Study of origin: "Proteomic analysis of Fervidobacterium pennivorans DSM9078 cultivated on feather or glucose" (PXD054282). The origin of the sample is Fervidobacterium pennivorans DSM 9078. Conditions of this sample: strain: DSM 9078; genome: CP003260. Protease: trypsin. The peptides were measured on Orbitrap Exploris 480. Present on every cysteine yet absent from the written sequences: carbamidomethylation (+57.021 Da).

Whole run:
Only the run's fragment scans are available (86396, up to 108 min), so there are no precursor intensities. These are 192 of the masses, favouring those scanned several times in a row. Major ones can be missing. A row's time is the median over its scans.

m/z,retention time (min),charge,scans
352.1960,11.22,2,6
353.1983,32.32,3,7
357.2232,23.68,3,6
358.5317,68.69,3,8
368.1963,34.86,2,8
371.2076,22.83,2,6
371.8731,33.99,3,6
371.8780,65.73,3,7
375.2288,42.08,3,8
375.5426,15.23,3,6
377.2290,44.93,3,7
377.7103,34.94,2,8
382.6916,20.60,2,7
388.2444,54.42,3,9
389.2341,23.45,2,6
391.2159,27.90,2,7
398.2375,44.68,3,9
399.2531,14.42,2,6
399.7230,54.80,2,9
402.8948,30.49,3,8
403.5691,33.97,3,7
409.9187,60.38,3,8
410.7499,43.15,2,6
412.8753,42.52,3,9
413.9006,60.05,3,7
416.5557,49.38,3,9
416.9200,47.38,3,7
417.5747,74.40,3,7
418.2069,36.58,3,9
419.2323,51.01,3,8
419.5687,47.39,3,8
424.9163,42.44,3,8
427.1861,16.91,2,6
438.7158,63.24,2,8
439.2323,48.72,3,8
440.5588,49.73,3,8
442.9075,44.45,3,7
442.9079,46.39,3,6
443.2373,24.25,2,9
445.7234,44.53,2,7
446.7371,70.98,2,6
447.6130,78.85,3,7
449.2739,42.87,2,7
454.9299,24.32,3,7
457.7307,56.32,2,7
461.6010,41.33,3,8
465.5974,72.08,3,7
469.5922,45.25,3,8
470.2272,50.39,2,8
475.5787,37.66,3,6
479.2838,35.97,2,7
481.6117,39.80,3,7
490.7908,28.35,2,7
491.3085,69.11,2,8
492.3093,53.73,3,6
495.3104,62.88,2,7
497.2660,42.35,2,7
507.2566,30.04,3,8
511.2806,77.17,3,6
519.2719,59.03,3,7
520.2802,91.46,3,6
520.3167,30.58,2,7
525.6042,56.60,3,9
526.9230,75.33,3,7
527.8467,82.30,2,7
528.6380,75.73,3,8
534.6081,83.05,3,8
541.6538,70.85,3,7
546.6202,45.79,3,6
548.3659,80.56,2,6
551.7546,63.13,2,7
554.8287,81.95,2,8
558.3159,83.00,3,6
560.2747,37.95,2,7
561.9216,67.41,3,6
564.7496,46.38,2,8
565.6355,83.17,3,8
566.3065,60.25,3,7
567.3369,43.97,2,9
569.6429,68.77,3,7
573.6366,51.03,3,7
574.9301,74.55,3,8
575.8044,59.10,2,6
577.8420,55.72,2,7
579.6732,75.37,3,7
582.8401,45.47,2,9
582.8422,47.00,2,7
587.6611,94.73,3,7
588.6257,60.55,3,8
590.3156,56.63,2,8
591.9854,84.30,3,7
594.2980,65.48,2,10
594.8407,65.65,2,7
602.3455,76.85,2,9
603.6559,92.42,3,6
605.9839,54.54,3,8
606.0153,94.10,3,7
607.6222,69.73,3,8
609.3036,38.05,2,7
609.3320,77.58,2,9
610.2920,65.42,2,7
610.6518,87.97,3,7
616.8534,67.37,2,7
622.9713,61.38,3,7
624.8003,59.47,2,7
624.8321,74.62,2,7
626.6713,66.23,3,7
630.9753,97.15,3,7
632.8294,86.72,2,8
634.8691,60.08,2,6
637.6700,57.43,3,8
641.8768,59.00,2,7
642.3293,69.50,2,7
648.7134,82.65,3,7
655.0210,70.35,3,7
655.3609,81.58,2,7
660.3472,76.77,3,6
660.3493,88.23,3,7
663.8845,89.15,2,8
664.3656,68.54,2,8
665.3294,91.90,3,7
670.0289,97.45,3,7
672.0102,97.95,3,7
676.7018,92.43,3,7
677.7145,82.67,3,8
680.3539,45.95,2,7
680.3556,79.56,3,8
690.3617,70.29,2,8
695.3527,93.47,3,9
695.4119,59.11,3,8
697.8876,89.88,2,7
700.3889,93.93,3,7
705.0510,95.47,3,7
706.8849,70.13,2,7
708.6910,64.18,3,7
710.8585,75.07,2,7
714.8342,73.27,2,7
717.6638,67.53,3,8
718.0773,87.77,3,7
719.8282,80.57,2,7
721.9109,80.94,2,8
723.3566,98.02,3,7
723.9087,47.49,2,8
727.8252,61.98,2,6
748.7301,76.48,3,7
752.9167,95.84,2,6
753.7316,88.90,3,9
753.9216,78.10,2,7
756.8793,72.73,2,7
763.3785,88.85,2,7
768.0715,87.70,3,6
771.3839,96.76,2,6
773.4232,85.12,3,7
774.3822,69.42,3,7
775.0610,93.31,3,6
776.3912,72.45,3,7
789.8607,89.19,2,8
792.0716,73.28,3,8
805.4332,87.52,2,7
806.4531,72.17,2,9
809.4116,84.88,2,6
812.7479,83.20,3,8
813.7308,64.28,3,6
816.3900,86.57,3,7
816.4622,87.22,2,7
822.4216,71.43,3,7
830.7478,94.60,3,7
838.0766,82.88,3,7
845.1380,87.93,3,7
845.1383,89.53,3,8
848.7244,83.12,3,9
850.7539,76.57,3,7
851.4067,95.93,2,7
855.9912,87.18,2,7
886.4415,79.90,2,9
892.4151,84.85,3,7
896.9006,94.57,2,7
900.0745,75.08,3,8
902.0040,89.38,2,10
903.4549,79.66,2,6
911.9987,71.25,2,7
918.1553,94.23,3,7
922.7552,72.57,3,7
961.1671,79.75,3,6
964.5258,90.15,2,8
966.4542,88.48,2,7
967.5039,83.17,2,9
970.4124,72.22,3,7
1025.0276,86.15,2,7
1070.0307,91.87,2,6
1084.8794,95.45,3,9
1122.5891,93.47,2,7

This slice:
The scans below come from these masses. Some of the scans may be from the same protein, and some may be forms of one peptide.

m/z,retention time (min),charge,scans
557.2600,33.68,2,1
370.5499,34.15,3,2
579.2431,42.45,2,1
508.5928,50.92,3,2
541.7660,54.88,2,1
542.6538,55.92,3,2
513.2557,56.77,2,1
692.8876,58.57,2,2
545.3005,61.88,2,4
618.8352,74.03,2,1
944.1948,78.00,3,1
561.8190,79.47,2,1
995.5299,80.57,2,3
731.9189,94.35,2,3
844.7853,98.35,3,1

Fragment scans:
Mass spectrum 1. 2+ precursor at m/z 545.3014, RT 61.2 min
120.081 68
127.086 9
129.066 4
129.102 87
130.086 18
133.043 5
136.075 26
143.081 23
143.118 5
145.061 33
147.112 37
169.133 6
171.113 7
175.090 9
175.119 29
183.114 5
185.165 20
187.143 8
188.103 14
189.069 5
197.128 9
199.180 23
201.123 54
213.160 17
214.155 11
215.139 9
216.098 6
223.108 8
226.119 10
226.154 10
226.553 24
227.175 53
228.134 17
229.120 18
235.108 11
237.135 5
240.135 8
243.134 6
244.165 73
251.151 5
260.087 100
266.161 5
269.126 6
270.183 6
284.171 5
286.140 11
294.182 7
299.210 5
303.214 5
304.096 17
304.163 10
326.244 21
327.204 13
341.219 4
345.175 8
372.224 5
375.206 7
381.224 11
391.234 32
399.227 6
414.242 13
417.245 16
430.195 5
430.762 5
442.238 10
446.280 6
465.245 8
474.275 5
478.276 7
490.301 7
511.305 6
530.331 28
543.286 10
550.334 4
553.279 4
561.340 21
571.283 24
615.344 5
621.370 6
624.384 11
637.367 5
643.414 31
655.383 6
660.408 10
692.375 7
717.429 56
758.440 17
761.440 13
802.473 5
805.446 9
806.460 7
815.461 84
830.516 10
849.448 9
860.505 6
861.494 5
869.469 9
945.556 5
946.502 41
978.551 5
Top hit: SGDLGVAVFPK (0.99)
From: Flavoprotein (Ferpe_0432, H9UAM9)
Annotation:
120.081	Imm-F
129.102	y1-H2O
130.086	y1-NH3
145.061	b2
147.112	y1
226.154	y2-H2O
228.134	int GVA
244.165	y2
260.087	b3
270.183	int LGV
286.140	int GDL
327.204	int GVAV
341.219	int LGVA
391.234	y3
430.195	b5
490.301	y4
561.340	y5
660.408	y6
717.429	y7
830.516	y8

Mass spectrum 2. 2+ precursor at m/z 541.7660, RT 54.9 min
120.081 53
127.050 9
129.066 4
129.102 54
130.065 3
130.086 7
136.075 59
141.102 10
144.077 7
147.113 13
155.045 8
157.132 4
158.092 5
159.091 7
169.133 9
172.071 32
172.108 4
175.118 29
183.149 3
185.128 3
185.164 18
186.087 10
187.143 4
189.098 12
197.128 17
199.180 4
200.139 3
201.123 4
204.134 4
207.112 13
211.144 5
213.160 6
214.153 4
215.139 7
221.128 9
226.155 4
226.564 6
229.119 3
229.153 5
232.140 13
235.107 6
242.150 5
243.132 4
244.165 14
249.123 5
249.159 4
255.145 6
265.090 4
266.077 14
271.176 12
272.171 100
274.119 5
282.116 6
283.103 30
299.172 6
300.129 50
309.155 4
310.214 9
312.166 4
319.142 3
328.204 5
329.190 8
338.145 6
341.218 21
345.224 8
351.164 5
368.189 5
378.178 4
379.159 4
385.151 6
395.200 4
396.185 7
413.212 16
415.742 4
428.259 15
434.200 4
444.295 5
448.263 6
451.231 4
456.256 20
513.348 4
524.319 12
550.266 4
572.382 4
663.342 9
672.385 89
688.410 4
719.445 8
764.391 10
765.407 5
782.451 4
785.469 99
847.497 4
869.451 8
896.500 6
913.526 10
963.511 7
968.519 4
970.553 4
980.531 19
Top hit: GNFTLYDPR (0.99)
From: Flavoprotein (Ferpe_0432, H9UAM9)
Annotation:
120.081	Imm-F
136.075	Imm-Y
144.077	a2
155.045	b2-NH3
158.092	y1-NH3
172.071	b2
175.118	y1
255.145	y2-NH3
272.171	y2
319.142	b3
550.266	y4
663.342	y5
764.391	y6

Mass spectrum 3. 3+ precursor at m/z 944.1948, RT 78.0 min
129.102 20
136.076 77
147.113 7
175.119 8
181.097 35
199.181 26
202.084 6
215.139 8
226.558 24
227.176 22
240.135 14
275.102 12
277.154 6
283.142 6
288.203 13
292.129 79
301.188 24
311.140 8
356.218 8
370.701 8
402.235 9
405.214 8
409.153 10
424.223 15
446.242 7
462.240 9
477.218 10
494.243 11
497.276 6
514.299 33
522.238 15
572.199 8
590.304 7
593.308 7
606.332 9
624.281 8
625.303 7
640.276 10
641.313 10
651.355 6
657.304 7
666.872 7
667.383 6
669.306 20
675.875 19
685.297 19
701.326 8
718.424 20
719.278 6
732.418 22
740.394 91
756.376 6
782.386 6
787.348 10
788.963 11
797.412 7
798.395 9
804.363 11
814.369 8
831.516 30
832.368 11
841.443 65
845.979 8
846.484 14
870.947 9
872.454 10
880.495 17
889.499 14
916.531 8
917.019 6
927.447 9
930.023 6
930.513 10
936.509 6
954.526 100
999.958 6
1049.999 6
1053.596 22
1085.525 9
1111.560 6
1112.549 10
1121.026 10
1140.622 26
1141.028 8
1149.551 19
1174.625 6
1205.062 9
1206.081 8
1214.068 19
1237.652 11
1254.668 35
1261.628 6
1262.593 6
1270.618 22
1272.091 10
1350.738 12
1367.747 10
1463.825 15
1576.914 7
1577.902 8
Top hit: ILEKPLHPYTTGLLNSVLTPEPEIR (0.98)
From: Oligopeptide/dipeptide ABC transporter, ATP-binding protein (Ferpe_0406, H9UAK3)
Annotation:
136.076	Imm-Y
175.119	y1
199.181	a2
202.084	int NS
215.139	int LT
227.176	b2
288.203	y2
356.218	b3
370.701	y6^2
497.276	y4-NH3
514.299	y4
666.872	b12-H2O^2
675.875	b12^2
732.418	b13^2
740.394	y6
788.963	b14^2
831.516	b7
841.443	y7
845.979	b15^2
846.484	b15^2 iso1
880.495	b16-H2O^2
889.499	b16^2
930.023	b17-H2O^2
930.513	b17-NH3^2
936.509	y8-H2O
954.526	y8
1053.596	y9
1140.622	y10
1237.652	y11-NH3
1254.668	y11
1350.738	b12
1367.747	y12
1463.825	b13
1576.914	b14

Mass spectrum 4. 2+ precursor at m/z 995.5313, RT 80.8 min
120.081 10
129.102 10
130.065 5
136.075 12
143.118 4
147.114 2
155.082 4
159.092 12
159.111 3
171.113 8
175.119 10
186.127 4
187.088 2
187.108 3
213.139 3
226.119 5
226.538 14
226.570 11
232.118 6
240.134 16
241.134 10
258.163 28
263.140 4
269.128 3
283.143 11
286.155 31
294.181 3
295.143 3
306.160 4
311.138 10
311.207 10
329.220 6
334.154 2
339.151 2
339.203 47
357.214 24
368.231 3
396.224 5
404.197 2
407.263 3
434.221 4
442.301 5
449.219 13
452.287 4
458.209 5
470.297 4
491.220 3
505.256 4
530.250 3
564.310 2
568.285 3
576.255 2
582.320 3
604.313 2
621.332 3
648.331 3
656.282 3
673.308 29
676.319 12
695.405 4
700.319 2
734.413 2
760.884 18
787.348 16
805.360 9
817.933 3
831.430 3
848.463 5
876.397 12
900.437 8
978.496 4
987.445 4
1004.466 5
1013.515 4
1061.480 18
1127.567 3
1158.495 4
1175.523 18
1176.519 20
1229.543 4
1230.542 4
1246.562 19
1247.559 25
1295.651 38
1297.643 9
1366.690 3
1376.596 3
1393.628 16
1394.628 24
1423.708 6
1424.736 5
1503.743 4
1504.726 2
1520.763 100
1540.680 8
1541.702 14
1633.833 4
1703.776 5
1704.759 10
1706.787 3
Top hit: GISVIPGAPANLINPPSGCR (0.99)
From: Oligopeptide/dipeptide ABC transporter, ATP-binding protein (Ferpe_0406, H9UAK3)
Annotation:
143.118	a2
171.113	b2
175.119	y1
226.119	int PGA
240.134	b3-H2O
329.220	a4
339.203	b4-H2O
357.214	b4
396.224	int PANL
442.301	a5
452.287	b5-H2O
470.297	b5
576.255	y5
648.331	y12^2
656.282	y6-NH3
673.308	y6
695.405	b8
760.884	y15^2
787.348	y7
900.437	y8
1013.515	y9
1127.567	y10
1295.651	y12
1366.690	y13
1423.708	y14
1503.743	y15-NH3
1520.763	y15
1633.833	y16
Apparently also in the isolation window: WVYFFANGQAEGNAQMR (2+, m/z 994.96): b2 286.155, y2 306.160, y3 434.221, b3 449.219, y4 505.256, y6 676.319, y7 805.360, y8 876.397, y10 1061.480, y11 1175.523, y12 1246.562, y13 1393.628

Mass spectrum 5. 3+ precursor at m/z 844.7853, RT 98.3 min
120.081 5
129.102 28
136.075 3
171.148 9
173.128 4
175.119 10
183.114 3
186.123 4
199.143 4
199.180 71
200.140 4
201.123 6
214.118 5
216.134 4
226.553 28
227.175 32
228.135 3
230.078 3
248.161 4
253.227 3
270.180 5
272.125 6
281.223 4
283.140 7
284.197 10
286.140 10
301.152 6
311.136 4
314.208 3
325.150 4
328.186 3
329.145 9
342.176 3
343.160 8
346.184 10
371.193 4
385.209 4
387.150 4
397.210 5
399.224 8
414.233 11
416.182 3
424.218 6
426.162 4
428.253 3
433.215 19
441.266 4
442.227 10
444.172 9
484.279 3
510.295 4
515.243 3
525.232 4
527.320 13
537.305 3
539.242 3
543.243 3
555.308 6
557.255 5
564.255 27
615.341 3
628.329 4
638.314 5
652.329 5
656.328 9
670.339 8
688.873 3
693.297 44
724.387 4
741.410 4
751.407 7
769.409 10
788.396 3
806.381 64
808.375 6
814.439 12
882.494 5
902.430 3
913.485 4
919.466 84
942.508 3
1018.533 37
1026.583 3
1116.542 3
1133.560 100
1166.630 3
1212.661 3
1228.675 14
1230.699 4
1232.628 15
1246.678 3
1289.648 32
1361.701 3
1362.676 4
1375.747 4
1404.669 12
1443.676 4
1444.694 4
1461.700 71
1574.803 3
Top hit: unidentified
Part of the spectrum fits: LLGDGVDVLLEMSGNR (2+, m/z 844.44): y1 175.119, b2 227.175, b3 284.197, y3 346.184, b4 399.224, y4 433.215, y5 564.255, b7 670.339, y6 693.297, b8 769.409, y7 806.381, b9 882.494, y8 919.466, y9 1018.533, y10 1133.560, y11 1232.628, y12 1289.648, y14 1461.700

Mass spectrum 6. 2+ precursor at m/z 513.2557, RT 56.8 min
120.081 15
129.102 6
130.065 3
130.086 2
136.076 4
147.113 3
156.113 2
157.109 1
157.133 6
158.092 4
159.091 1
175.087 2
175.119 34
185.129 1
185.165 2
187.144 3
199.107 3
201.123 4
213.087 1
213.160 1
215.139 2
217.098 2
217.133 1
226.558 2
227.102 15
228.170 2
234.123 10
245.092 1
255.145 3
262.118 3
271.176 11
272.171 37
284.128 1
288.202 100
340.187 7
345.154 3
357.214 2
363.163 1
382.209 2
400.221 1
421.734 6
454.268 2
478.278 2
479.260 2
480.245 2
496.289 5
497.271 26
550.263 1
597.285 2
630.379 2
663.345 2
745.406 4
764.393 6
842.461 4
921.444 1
Relative to scan 2, the neutral mass is about 57.02 Da lighter. The peaks in common include that scan's y1, y2, y4, y5 and y6. Moved by the same mass: scan 2's b3 to 262.118 (b2 here).
Top hit: NFTLYDPR (0.98)
From: Flavoprotein (Ferpe_0432, H9UAM9)
Annotation:
120.081	Imm-F
136.076	Imm-Y
157.109	y1-H2O
158.092	y1-NH3
175.119	y1
234.123	a2
245.092	b2-NH3
255.145	y2-NH3
262.118	b2
272.171	y2
345.154	b3-H2O
363.163	b3
550.263	y4
663.345	y5
764.393	y6

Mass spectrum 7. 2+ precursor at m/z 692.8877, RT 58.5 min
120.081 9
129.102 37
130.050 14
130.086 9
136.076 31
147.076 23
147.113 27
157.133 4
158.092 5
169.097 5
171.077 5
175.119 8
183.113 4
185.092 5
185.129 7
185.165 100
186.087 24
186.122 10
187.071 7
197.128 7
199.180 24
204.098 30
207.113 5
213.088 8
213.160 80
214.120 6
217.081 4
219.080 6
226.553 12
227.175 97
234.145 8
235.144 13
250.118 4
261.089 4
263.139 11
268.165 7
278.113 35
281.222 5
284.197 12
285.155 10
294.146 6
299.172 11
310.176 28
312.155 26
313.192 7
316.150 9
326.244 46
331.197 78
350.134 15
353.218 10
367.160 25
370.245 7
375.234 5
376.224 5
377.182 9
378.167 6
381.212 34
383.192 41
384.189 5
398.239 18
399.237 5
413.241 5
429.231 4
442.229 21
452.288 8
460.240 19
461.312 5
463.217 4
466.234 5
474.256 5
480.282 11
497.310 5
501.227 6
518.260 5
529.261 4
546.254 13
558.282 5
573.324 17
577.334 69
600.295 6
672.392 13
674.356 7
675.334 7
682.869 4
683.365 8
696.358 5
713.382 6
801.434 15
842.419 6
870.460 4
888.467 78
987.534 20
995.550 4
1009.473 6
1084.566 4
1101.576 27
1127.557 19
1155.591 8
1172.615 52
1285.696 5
Top hit: VLANVSEVIEPSK (0.99)
From: Flavoprotein (Ferpe_0432, H9UAM9)
Annotation:
129.102	y1-H2O
130.086	y1-NH3
147.113	y1
157.133	int LA-CO
158.092	int AN-CO
185.092	int PS
185.129	int LA
185.165	a2
186.087	int AN
186.122	int NV-CO
213.160	b2
214.120	int NV
217.081	int SE
234.145	y2
284.197	b3
285.155	int ANV
299.172	int LAN
316.150	int VSE
331.197	y3
370.245	a4
381.212	b4-NH3
398.239	b4
429.231	int SEVI
442.229	y4-H2O
460.240	y4
480.282	b5-NH3
497.310	b5
573.324	y5
672.392	y6
696.358	b7-NH3
713.382	b7
801.434	y7
870.460	y8-H2O
888.467	y8
987.534	y9
1101.576	y10
1155.591	y11-NH3
1172.615	y11
1285.696	y12

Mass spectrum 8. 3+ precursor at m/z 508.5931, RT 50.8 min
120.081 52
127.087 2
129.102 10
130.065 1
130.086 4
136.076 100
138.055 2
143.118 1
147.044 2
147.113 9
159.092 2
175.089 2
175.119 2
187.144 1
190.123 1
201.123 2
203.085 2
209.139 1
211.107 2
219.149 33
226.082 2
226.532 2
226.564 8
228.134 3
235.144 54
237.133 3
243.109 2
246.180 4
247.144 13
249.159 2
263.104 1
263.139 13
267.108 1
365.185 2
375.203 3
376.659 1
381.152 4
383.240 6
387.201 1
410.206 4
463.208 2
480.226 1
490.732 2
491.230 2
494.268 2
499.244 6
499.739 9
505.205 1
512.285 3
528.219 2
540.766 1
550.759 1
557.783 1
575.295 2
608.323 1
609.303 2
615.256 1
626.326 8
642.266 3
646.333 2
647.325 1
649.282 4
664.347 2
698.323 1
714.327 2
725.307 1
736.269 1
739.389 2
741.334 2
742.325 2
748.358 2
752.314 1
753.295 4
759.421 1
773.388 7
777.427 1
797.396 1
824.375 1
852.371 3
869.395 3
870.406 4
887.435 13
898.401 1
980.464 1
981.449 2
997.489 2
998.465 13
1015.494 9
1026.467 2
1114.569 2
Top hit: YVFVQNFNEHVK (0.99)
From: Flavoprotein (Ferpe_0432, H9UAM9)
Annotation:
120.081	Imm-F
129.102	y1-H2O
130.086	y1-NH3
136.076	Imm-Y
147.113	y1
209.139	int HV-CO
219.149	int VF-CO
228.134	int VQ
235.144	a2
237.133	int HV
243.109	int QN
246.180	y2
247.144	int VF
263.139	b2
267.108	int EH
375.203	int FVQ
381.152	int NEH
383.240	y3
387.201	y6^2
410.206	b3
494.268	y4-H2O
499.244	y8-H2O^2
499.739	y8-NH3^2
505.205	int NFNE
512.285	y4
528.219	int FNEH
557.783	y9^2
608.323	y5-H2O
609.303	y5-NH3
626.326	y5
773.388	y6
870.406	y7-NH3
887.435	y7
997.489	y8-H2O
998.465	y8-NH3
1015.494	y8
1114.569	y9
Apparently also in the isolation window: EVLHNAIVWQCR (3+, m/z 508.93): y1 175.119, y3 463.208, y4 649.282, y5 748.358, b7 777.427

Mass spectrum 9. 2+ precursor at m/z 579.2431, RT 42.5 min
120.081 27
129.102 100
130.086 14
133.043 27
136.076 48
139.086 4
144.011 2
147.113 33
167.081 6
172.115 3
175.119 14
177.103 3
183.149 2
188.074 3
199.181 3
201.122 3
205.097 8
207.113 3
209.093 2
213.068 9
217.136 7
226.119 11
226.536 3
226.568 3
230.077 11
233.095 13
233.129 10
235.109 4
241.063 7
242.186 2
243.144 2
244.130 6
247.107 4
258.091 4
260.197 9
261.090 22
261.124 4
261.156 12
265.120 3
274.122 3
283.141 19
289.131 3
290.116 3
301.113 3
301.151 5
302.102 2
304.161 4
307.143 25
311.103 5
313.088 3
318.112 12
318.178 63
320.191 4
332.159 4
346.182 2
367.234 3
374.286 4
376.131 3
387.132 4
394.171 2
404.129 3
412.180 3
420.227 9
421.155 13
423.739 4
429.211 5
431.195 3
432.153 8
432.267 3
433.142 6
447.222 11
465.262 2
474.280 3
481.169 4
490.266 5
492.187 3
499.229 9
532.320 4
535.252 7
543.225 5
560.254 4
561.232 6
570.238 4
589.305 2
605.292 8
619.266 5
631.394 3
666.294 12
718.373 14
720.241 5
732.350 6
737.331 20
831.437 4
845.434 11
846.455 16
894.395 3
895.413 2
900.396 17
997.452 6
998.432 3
Top hit: CPYAMDICK (0.99)
From: Oligopeptide/dipeptide ABC transporter, ATP-binding protein (Ferpe_0406, H9UAK3)
Annotation:
129.102	y1-H2O
130.086	y1-NH3
133.043	a1
136.076	Imm-Y
147.113	y1
258.091	b2
289.131	y2-H2O
290.116	y2-NH3
307.143	y2
318.112	int AMD
332.159	int PYA
420.227	y3
421.155	b3
431.195	int AMDI
492.187	b4
499.229	y8^2
535.252	y4
570.238	precursor-H2O^2
666.294	y5
720.241	b6-H2O
737.331	y6
900.396	y7
997.452	y8

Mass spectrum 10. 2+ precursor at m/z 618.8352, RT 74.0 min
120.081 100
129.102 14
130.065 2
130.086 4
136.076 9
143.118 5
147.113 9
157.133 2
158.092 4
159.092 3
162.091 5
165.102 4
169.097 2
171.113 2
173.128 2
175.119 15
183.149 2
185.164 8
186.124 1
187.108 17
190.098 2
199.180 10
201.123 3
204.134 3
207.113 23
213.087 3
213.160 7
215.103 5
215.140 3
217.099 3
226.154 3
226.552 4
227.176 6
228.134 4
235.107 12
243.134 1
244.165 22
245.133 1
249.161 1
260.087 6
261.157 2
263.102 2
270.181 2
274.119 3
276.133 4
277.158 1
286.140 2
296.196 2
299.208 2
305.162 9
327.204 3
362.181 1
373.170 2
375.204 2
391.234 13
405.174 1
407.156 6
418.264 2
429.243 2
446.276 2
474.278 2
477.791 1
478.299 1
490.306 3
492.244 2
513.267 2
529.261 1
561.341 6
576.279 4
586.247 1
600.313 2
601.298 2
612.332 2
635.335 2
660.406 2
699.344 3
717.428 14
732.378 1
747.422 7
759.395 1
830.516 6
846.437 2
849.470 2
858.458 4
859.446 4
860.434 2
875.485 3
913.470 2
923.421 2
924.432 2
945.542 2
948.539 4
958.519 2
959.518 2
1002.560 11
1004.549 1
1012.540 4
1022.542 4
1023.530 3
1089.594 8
Relative to scan 1, the neutral mass is about 147.07 Da heavier. The peaks in common include that scan's y1, y2, y3, y4, y5, y6, y7 and y8. Moved by the same mass: that scan's b3 to 407.156 (b4 here).
Top hit: FSGDLGVAVFPK (0.99)
From: Flavoprotein (Ferpe_0432, H9UAM9)
Annotation:
120.081	Imm-F
129.102	y1-H2O
130.086	y1-NH3
143.118	int LG-CO
147.113	y1
171.113	int LG
207.113	a2
217.099	b2-H2O
226.154	y2-H2O
228.134	int GVA
235.107	b2
244.165	y2
260.087	int SGD
270.181	int LGV
274.119	b3-H2O
286.140	int GDL
327.204	int GVAV
373.170	int SGDL
391.234	y3
407.156	b4
490.306	y4
561.341	y5
660.406	y6
717.428	y7
830.516	y8
846.437	b9
945.542	y9
1002.560	y10
1089.594	y11

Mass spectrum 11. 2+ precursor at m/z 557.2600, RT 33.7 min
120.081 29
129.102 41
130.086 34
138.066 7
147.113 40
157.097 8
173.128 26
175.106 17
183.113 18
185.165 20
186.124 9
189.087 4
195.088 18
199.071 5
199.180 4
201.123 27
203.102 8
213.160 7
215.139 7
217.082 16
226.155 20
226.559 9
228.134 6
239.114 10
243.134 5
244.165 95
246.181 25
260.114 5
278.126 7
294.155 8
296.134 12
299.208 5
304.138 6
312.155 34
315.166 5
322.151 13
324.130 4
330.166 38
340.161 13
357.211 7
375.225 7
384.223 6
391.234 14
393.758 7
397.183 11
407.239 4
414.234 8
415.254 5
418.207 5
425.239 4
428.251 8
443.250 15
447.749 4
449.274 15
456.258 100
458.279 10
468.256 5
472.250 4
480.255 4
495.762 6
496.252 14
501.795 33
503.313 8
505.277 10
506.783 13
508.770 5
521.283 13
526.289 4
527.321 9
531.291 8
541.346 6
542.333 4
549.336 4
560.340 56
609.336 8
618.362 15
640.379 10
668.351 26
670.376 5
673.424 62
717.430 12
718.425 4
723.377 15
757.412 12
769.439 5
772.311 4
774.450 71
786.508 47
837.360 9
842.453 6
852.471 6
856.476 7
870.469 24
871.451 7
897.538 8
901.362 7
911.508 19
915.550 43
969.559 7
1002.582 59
Top hit: IVEFSDM[Oxidation]EK (0.90)
From: Oligopeptide/dipeptide ABC transporter, ATP-binding protein (Ferpe_0406, H9UAK3)
Annotation:
120.081	Imm-F
129.102	y1-H2O
130.086	y1-NH3
147.113	y1
185.165	a2
213.160	b2
772.311	y6
837.360	y7-CH4SO
901.362	y7

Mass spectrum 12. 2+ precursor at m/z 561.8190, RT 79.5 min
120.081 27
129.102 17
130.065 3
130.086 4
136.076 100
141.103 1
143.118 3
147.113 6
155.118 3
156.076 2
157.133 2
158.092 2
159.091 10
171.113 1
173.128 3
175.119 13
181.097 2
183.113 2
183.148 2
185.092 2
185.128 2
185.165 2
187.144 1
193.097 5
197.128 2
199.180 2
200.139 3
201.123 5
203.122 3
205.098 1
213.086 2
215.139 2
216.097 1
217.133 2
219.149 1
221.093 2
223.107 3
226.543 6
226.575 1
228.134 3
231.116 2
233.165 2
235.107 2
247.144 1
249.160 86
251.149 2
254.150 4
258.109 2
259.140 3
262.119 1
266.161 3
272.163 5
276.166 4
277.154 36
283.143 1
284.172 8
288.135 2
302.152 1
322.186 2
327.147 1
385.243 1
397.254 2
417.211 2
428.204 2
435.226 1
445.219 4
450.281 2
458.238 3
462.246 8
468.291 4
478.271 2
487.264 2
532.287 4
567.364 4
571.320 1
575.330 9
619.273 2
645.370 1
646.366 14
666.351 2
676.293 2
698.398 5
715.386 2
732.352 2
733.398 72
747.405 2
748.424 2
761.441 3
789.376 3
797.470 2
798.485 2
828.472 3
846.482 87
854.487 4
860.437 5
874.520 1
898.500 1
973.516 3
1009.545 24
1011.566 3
Top hit: IYISALWTR (0.99)
From: Flavoprotein (Ferpe_0432, H9UAM9)
Annotation:
136.076	Imm-Y
157.133	int AL-CO
158.092	y1-NH3
159.091	Imm-W
173.128	int IS-CO
175.119	y1
183.113	int IS-H2O
185.128	int AL
201.123	int IS
249.160	a2
254.150	int ISA-H2O
272.163	int ISA
276.166	y2
277.154	b2
288.135	int WT
385.243	int ISAL
435.226	int YISA
445.219	y3-NH3
458.238	int SALW
462.246	y3
575.330	y4
646.366	y5
715.386	y6-H2O
733.398	y6
828.472	y7-H2O
846.482	y7
1009.545	y8

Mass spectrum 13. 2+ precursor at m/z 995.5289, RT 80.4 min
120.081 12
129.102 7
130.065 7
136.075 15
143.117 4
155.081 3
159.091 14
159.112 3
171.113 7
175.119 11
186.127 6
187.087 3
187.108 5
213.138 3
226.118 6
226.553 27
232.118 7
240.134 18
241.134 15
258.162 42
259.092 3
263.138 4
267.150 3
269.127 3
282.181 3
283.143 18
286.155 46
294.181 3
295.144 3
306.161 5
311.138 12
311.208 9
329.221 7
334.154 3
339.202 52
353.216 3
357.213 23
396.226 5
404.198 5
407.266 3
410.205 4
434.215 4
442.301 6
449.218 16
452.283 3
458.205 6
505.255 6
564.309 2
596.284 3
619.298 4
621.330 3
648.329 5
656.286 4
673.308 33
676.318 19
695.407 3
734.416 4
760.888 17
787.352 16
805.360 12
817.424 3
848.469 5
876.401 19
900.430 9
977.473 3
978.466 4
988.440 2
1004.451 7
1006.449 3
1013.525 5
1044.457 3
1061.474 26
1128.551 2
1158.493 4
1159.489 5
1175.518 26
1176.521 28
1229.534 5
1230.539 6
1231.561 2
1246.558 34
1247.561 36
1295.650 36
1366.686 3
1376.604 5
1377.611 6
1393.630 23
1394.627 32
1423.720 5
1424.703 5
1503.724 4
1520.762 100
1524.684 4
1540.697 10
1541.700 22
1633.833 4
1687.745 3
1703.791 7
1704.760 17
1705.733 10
Same precursor as scan 4 and at about the same time. The peaks in common include scan 4's y9, y12, y12^2, y13, y14, y15, y15^2 and y16.
Top hit: GISVIPGAPANLINPPSGCR (0.99)
From: Oligopeptide/dipeptide ABC transporter, ATP-binding protein (Ferpe_0406, H9UAK3)
Annotation:
143.117	a2
171.113	b2
175.119	y1
226.118	int PGA
240.134	b3-H2O
329.221	a4
339.202	b4-H2O
357.213	b4
396.226	int PANL
452.283	b5-H2O
648.329	y12^2
656.286	y6-NH3
673.308	y6
695.407	b8
760.888	y15^2
787.352	y7
817.424	y16^2
900.430	y8
1013.525	y9
1295.650	y12
1366.686	y13
1423.720	y14
1503.724	y15-NH3
1520.762	y15
1633.833	y16
Apparently also in the isolation window: WVYFFANGQAEGNAQMR (2+, m/z 994.96): b2 286.155, y2 306.161, y3 434.215, b3 449.218, y4 505.255, b4 596.284, y5 619.298, y6 676.318, y7 805.360, y8 876.401, y9 1004.451, y10 1061.474, y11 1175.518, y12 1246.558, y13 1393.630, y14 1540.697

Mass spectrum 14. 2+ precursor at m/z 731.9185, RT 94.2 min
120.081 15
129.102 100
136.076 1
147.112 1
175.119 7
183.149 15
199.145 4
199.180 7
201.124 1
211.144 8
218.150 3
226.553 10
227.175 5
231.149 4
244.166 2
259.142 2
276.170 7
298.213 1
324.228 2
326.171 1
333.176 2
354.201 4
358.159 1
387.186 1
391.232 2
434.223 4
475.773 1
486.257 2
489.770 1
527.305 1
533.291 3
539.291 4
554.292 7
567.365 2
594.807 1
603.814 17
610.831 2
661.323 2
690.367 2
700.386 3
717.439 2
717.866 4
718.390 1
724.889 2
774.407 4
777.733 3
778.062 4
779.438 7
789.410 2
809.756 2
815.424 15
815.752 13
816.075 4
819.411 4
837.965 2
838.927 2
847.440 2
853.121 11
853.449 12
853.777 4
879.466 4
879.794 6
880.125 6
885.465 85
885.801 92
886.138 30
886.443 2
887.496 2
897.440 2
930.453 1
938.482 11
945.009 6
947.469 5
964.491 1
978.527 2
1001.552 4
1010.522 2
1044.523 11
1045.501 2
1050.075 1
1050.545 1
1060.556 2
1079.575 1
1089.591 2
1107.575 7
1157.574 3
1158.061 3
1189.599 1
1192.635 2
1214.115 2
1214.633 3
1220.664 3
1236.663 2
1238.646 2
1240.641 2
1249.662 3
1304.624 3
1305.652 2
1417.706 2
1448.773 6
Compared with scan 10, the neutral mass is about 226.17 Da heavier. Shared peaks include scan 10's y1, y2, y3 and y11.
Top hit: ILFSGDLGVAVFPK (0.90)
From: Flavoprotein (Ferpe_0432, H9UAM9)
Annotation:
120.081	Imm-F
129.102	y1-H2O
147.112	y1
199.180	a2
227.175	b2
244.166	y2
391.232	y3
1089.591	y11
1236.663	y12

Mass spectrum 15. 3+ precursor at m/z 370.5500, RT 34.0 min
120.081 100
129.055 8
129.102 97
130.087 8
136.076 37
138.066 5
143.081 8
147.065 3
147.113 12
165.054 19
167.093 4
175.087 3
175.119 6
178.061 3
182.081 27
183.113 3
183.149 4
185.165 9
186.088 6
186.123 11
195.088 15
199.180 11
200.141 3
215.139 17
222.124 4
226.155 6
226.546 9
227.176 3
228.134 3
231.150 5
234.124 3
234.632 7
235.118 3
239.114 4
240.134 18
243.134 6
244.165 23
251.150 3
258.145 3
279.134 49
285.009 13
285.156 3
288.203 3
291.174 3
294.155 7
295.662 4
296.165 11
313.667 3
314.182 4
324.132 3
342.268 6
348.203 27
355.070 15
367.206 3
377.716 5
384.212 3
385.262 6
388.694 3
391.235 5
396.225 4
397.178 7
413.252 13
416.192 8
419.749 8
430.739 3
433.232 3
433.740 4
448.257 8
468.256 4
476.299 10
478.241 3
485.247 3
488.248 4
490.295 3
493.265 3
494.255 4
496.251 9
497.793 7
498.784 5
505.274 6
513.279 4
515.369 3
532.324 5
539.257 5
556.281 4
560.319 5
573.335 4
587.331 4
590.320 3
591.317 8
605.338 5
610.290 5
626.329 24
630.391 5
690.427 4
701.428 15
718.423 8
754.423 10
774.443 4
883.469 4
Top hit: ILEKPLHPY (0.99)
From: Oligopeptide/dipeptide ABC transporter, ATP-binding protein (Ferpe_0406, H9UAK3)
Annotation:
136.076	Imm-Y
182.081	y1
199.180	a2
227.176	b2
279.134	y2
313.667	y5^2
377.716	y6^2
416.192	y3
433.232	y7-H2O^2
626.329	y5
754.423	y6
883.469	y7

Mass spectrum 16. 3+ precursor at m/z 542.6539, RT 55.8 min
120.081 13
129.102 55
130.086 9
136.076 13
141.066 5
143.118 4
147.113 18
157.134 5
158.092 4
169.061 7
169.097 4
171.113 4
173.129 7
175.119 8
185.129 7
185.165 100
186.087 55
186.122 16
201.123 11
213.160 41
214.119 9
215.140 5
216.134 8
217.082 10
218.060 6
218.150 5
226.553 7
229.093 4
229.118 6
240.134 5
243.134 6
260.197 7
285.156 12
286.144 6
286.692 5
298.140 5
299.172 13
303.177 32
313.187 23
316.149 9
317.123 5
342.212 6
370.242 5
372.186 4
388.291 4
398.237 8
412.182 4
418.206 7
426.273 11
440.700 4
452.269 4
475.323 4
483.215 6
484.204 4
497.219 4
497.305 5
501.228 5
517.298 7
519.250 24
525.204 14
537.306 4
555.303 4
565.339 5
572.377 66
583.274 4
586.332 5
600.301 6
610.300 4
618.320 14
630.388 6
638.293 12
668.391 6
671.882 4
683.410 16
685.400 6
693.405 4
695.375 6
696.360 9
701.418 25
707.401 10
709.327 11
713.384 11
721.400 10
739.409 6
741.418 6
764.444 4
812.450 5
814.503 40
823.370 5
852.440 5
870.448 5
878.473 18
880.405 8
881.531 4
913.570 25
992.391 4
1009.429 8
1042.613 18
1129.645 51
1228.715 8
Against scan 7, this peptide measures about 241.18 Da heavier. Recurring here: scan 7's b2, b4, b5, b7 and y1. Shifted by that mass: that scan's y2 to 475.323 (y4 here), y3 to 572.377 (y5 here), y4 to 701.418 (y6 here), y5 to 814.503 (y7 here), y6 to 913.570 (y8 here).
Top hit: VLANVSEVIEPSKIK (0.99)
From: Flavoprotein (Ferpe_0432, H9UAM9)
Annotation:
129.102	y1-H2O
130.086	y1-NH3
147.113	y1
157.134	int LA-CO
158.092	int AN-CO
185.129	int LA
185.165	a2
186.087	int AN
186.122	int NV-CO
201.123	int EV-CO
213.160	b2
214.119	int NV
215.140	int IE-CO
216.134	int SK
217.082	int SE
229.118	int EV
243.134	int IE
260.197	y2
285.156	int ANV
286.692	y5^2
298.140	int VSE-H2O
299.172	int LAN
313.187	int PSK
316.149	int VSE
370.242	a4
372.186	int ANVS
388.291	y3
398.237	b4
426.273	int PSKI
475.323	y4
497.305	b5
572.377	y5
671.882	y12^2
683.410	y6-H2O
695.375	b7-H2O
696.360	b7-NH3
701.418	y6
707.401	y13^2
713.384	b7
812.450	b8
814.503	y7
913.570	y8
1042.613	y9
1129.645	y10
1228.715	y11

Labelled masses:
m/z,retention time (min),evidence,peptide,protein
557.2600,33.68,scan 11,IVEFSDM[Oxidation]EK,"Oligopeptide/dipeptide ABC transporter, ATP-binding protein (H9UAK3)"
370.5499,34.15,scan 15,ILEKPLHPY,"Oligopeptide/dipeptide ABC transporter, ATP-binding protein (H9UAK3)"
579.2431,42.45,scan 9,CPYAMDICK,"Oligopeptide/dipeptide ABC transporter, ATP-binding protein (H9UAK3)"
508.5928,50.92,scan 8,YVFVQNFNEHVK,Flavoprotein (H9UAM9)
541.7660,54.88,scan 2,GNFTLYDPR,Flavoprotein (H9UAM9)
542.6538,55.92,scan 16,VLANVSEVIEPSKIK,Flavoprotein (H9UAM9)
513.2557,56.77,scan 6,NFTLYDPR,Flavoprotein (H9UAM9)
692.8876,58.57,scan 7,VLANVSEVIEPSK,Flavoprotein (H9UAM9)
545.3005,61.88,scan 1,SGDLGVAVFPK,Flavoprotein (H9UAM9)
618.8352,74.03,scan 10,FSGDLGVAVFPK,Flavoprotein (H9UAM9)
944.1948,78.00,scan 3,ILEKPLHPYTTGLLNSVLTPEPEIR,"Oligopeptide/dipeptide ABC transporter, ATP-binding protein (H9UAK3)"
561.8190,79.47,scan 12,IYISALWTR,Flavoprotein (H9UAM9)
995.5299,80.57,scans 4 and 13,GISVIPGAPANLINPPSGCR,"Oligopeptide/dipeptide ABC transporter, ATP-binding protein (H9UAK3)"
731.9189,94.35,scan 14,ILFSGDLGVAVFPK,Flavoprotein (H9UAM9)
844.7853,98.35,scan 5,not assigned,-

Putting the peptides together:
- Scans 1, 2, 6, 7, 8, 10, 12, 14 and 16: 9 peptides of Flavoprotein (Ferpe_0432, H9UAM9). These scans cover residues 61-75, 102-110, 153-161, 164-177 and 181-192 of its 259 residues.
- Scans 3, 4, 9, 11, 13 and 15: 5 peptides of Oligopeptide/dipeptide ABC transporter, ATP-binding protein (Ferpe_0406, H9UAK3). These scans cover residues 237-270, 273-292 and 297-305 of its 331 residues.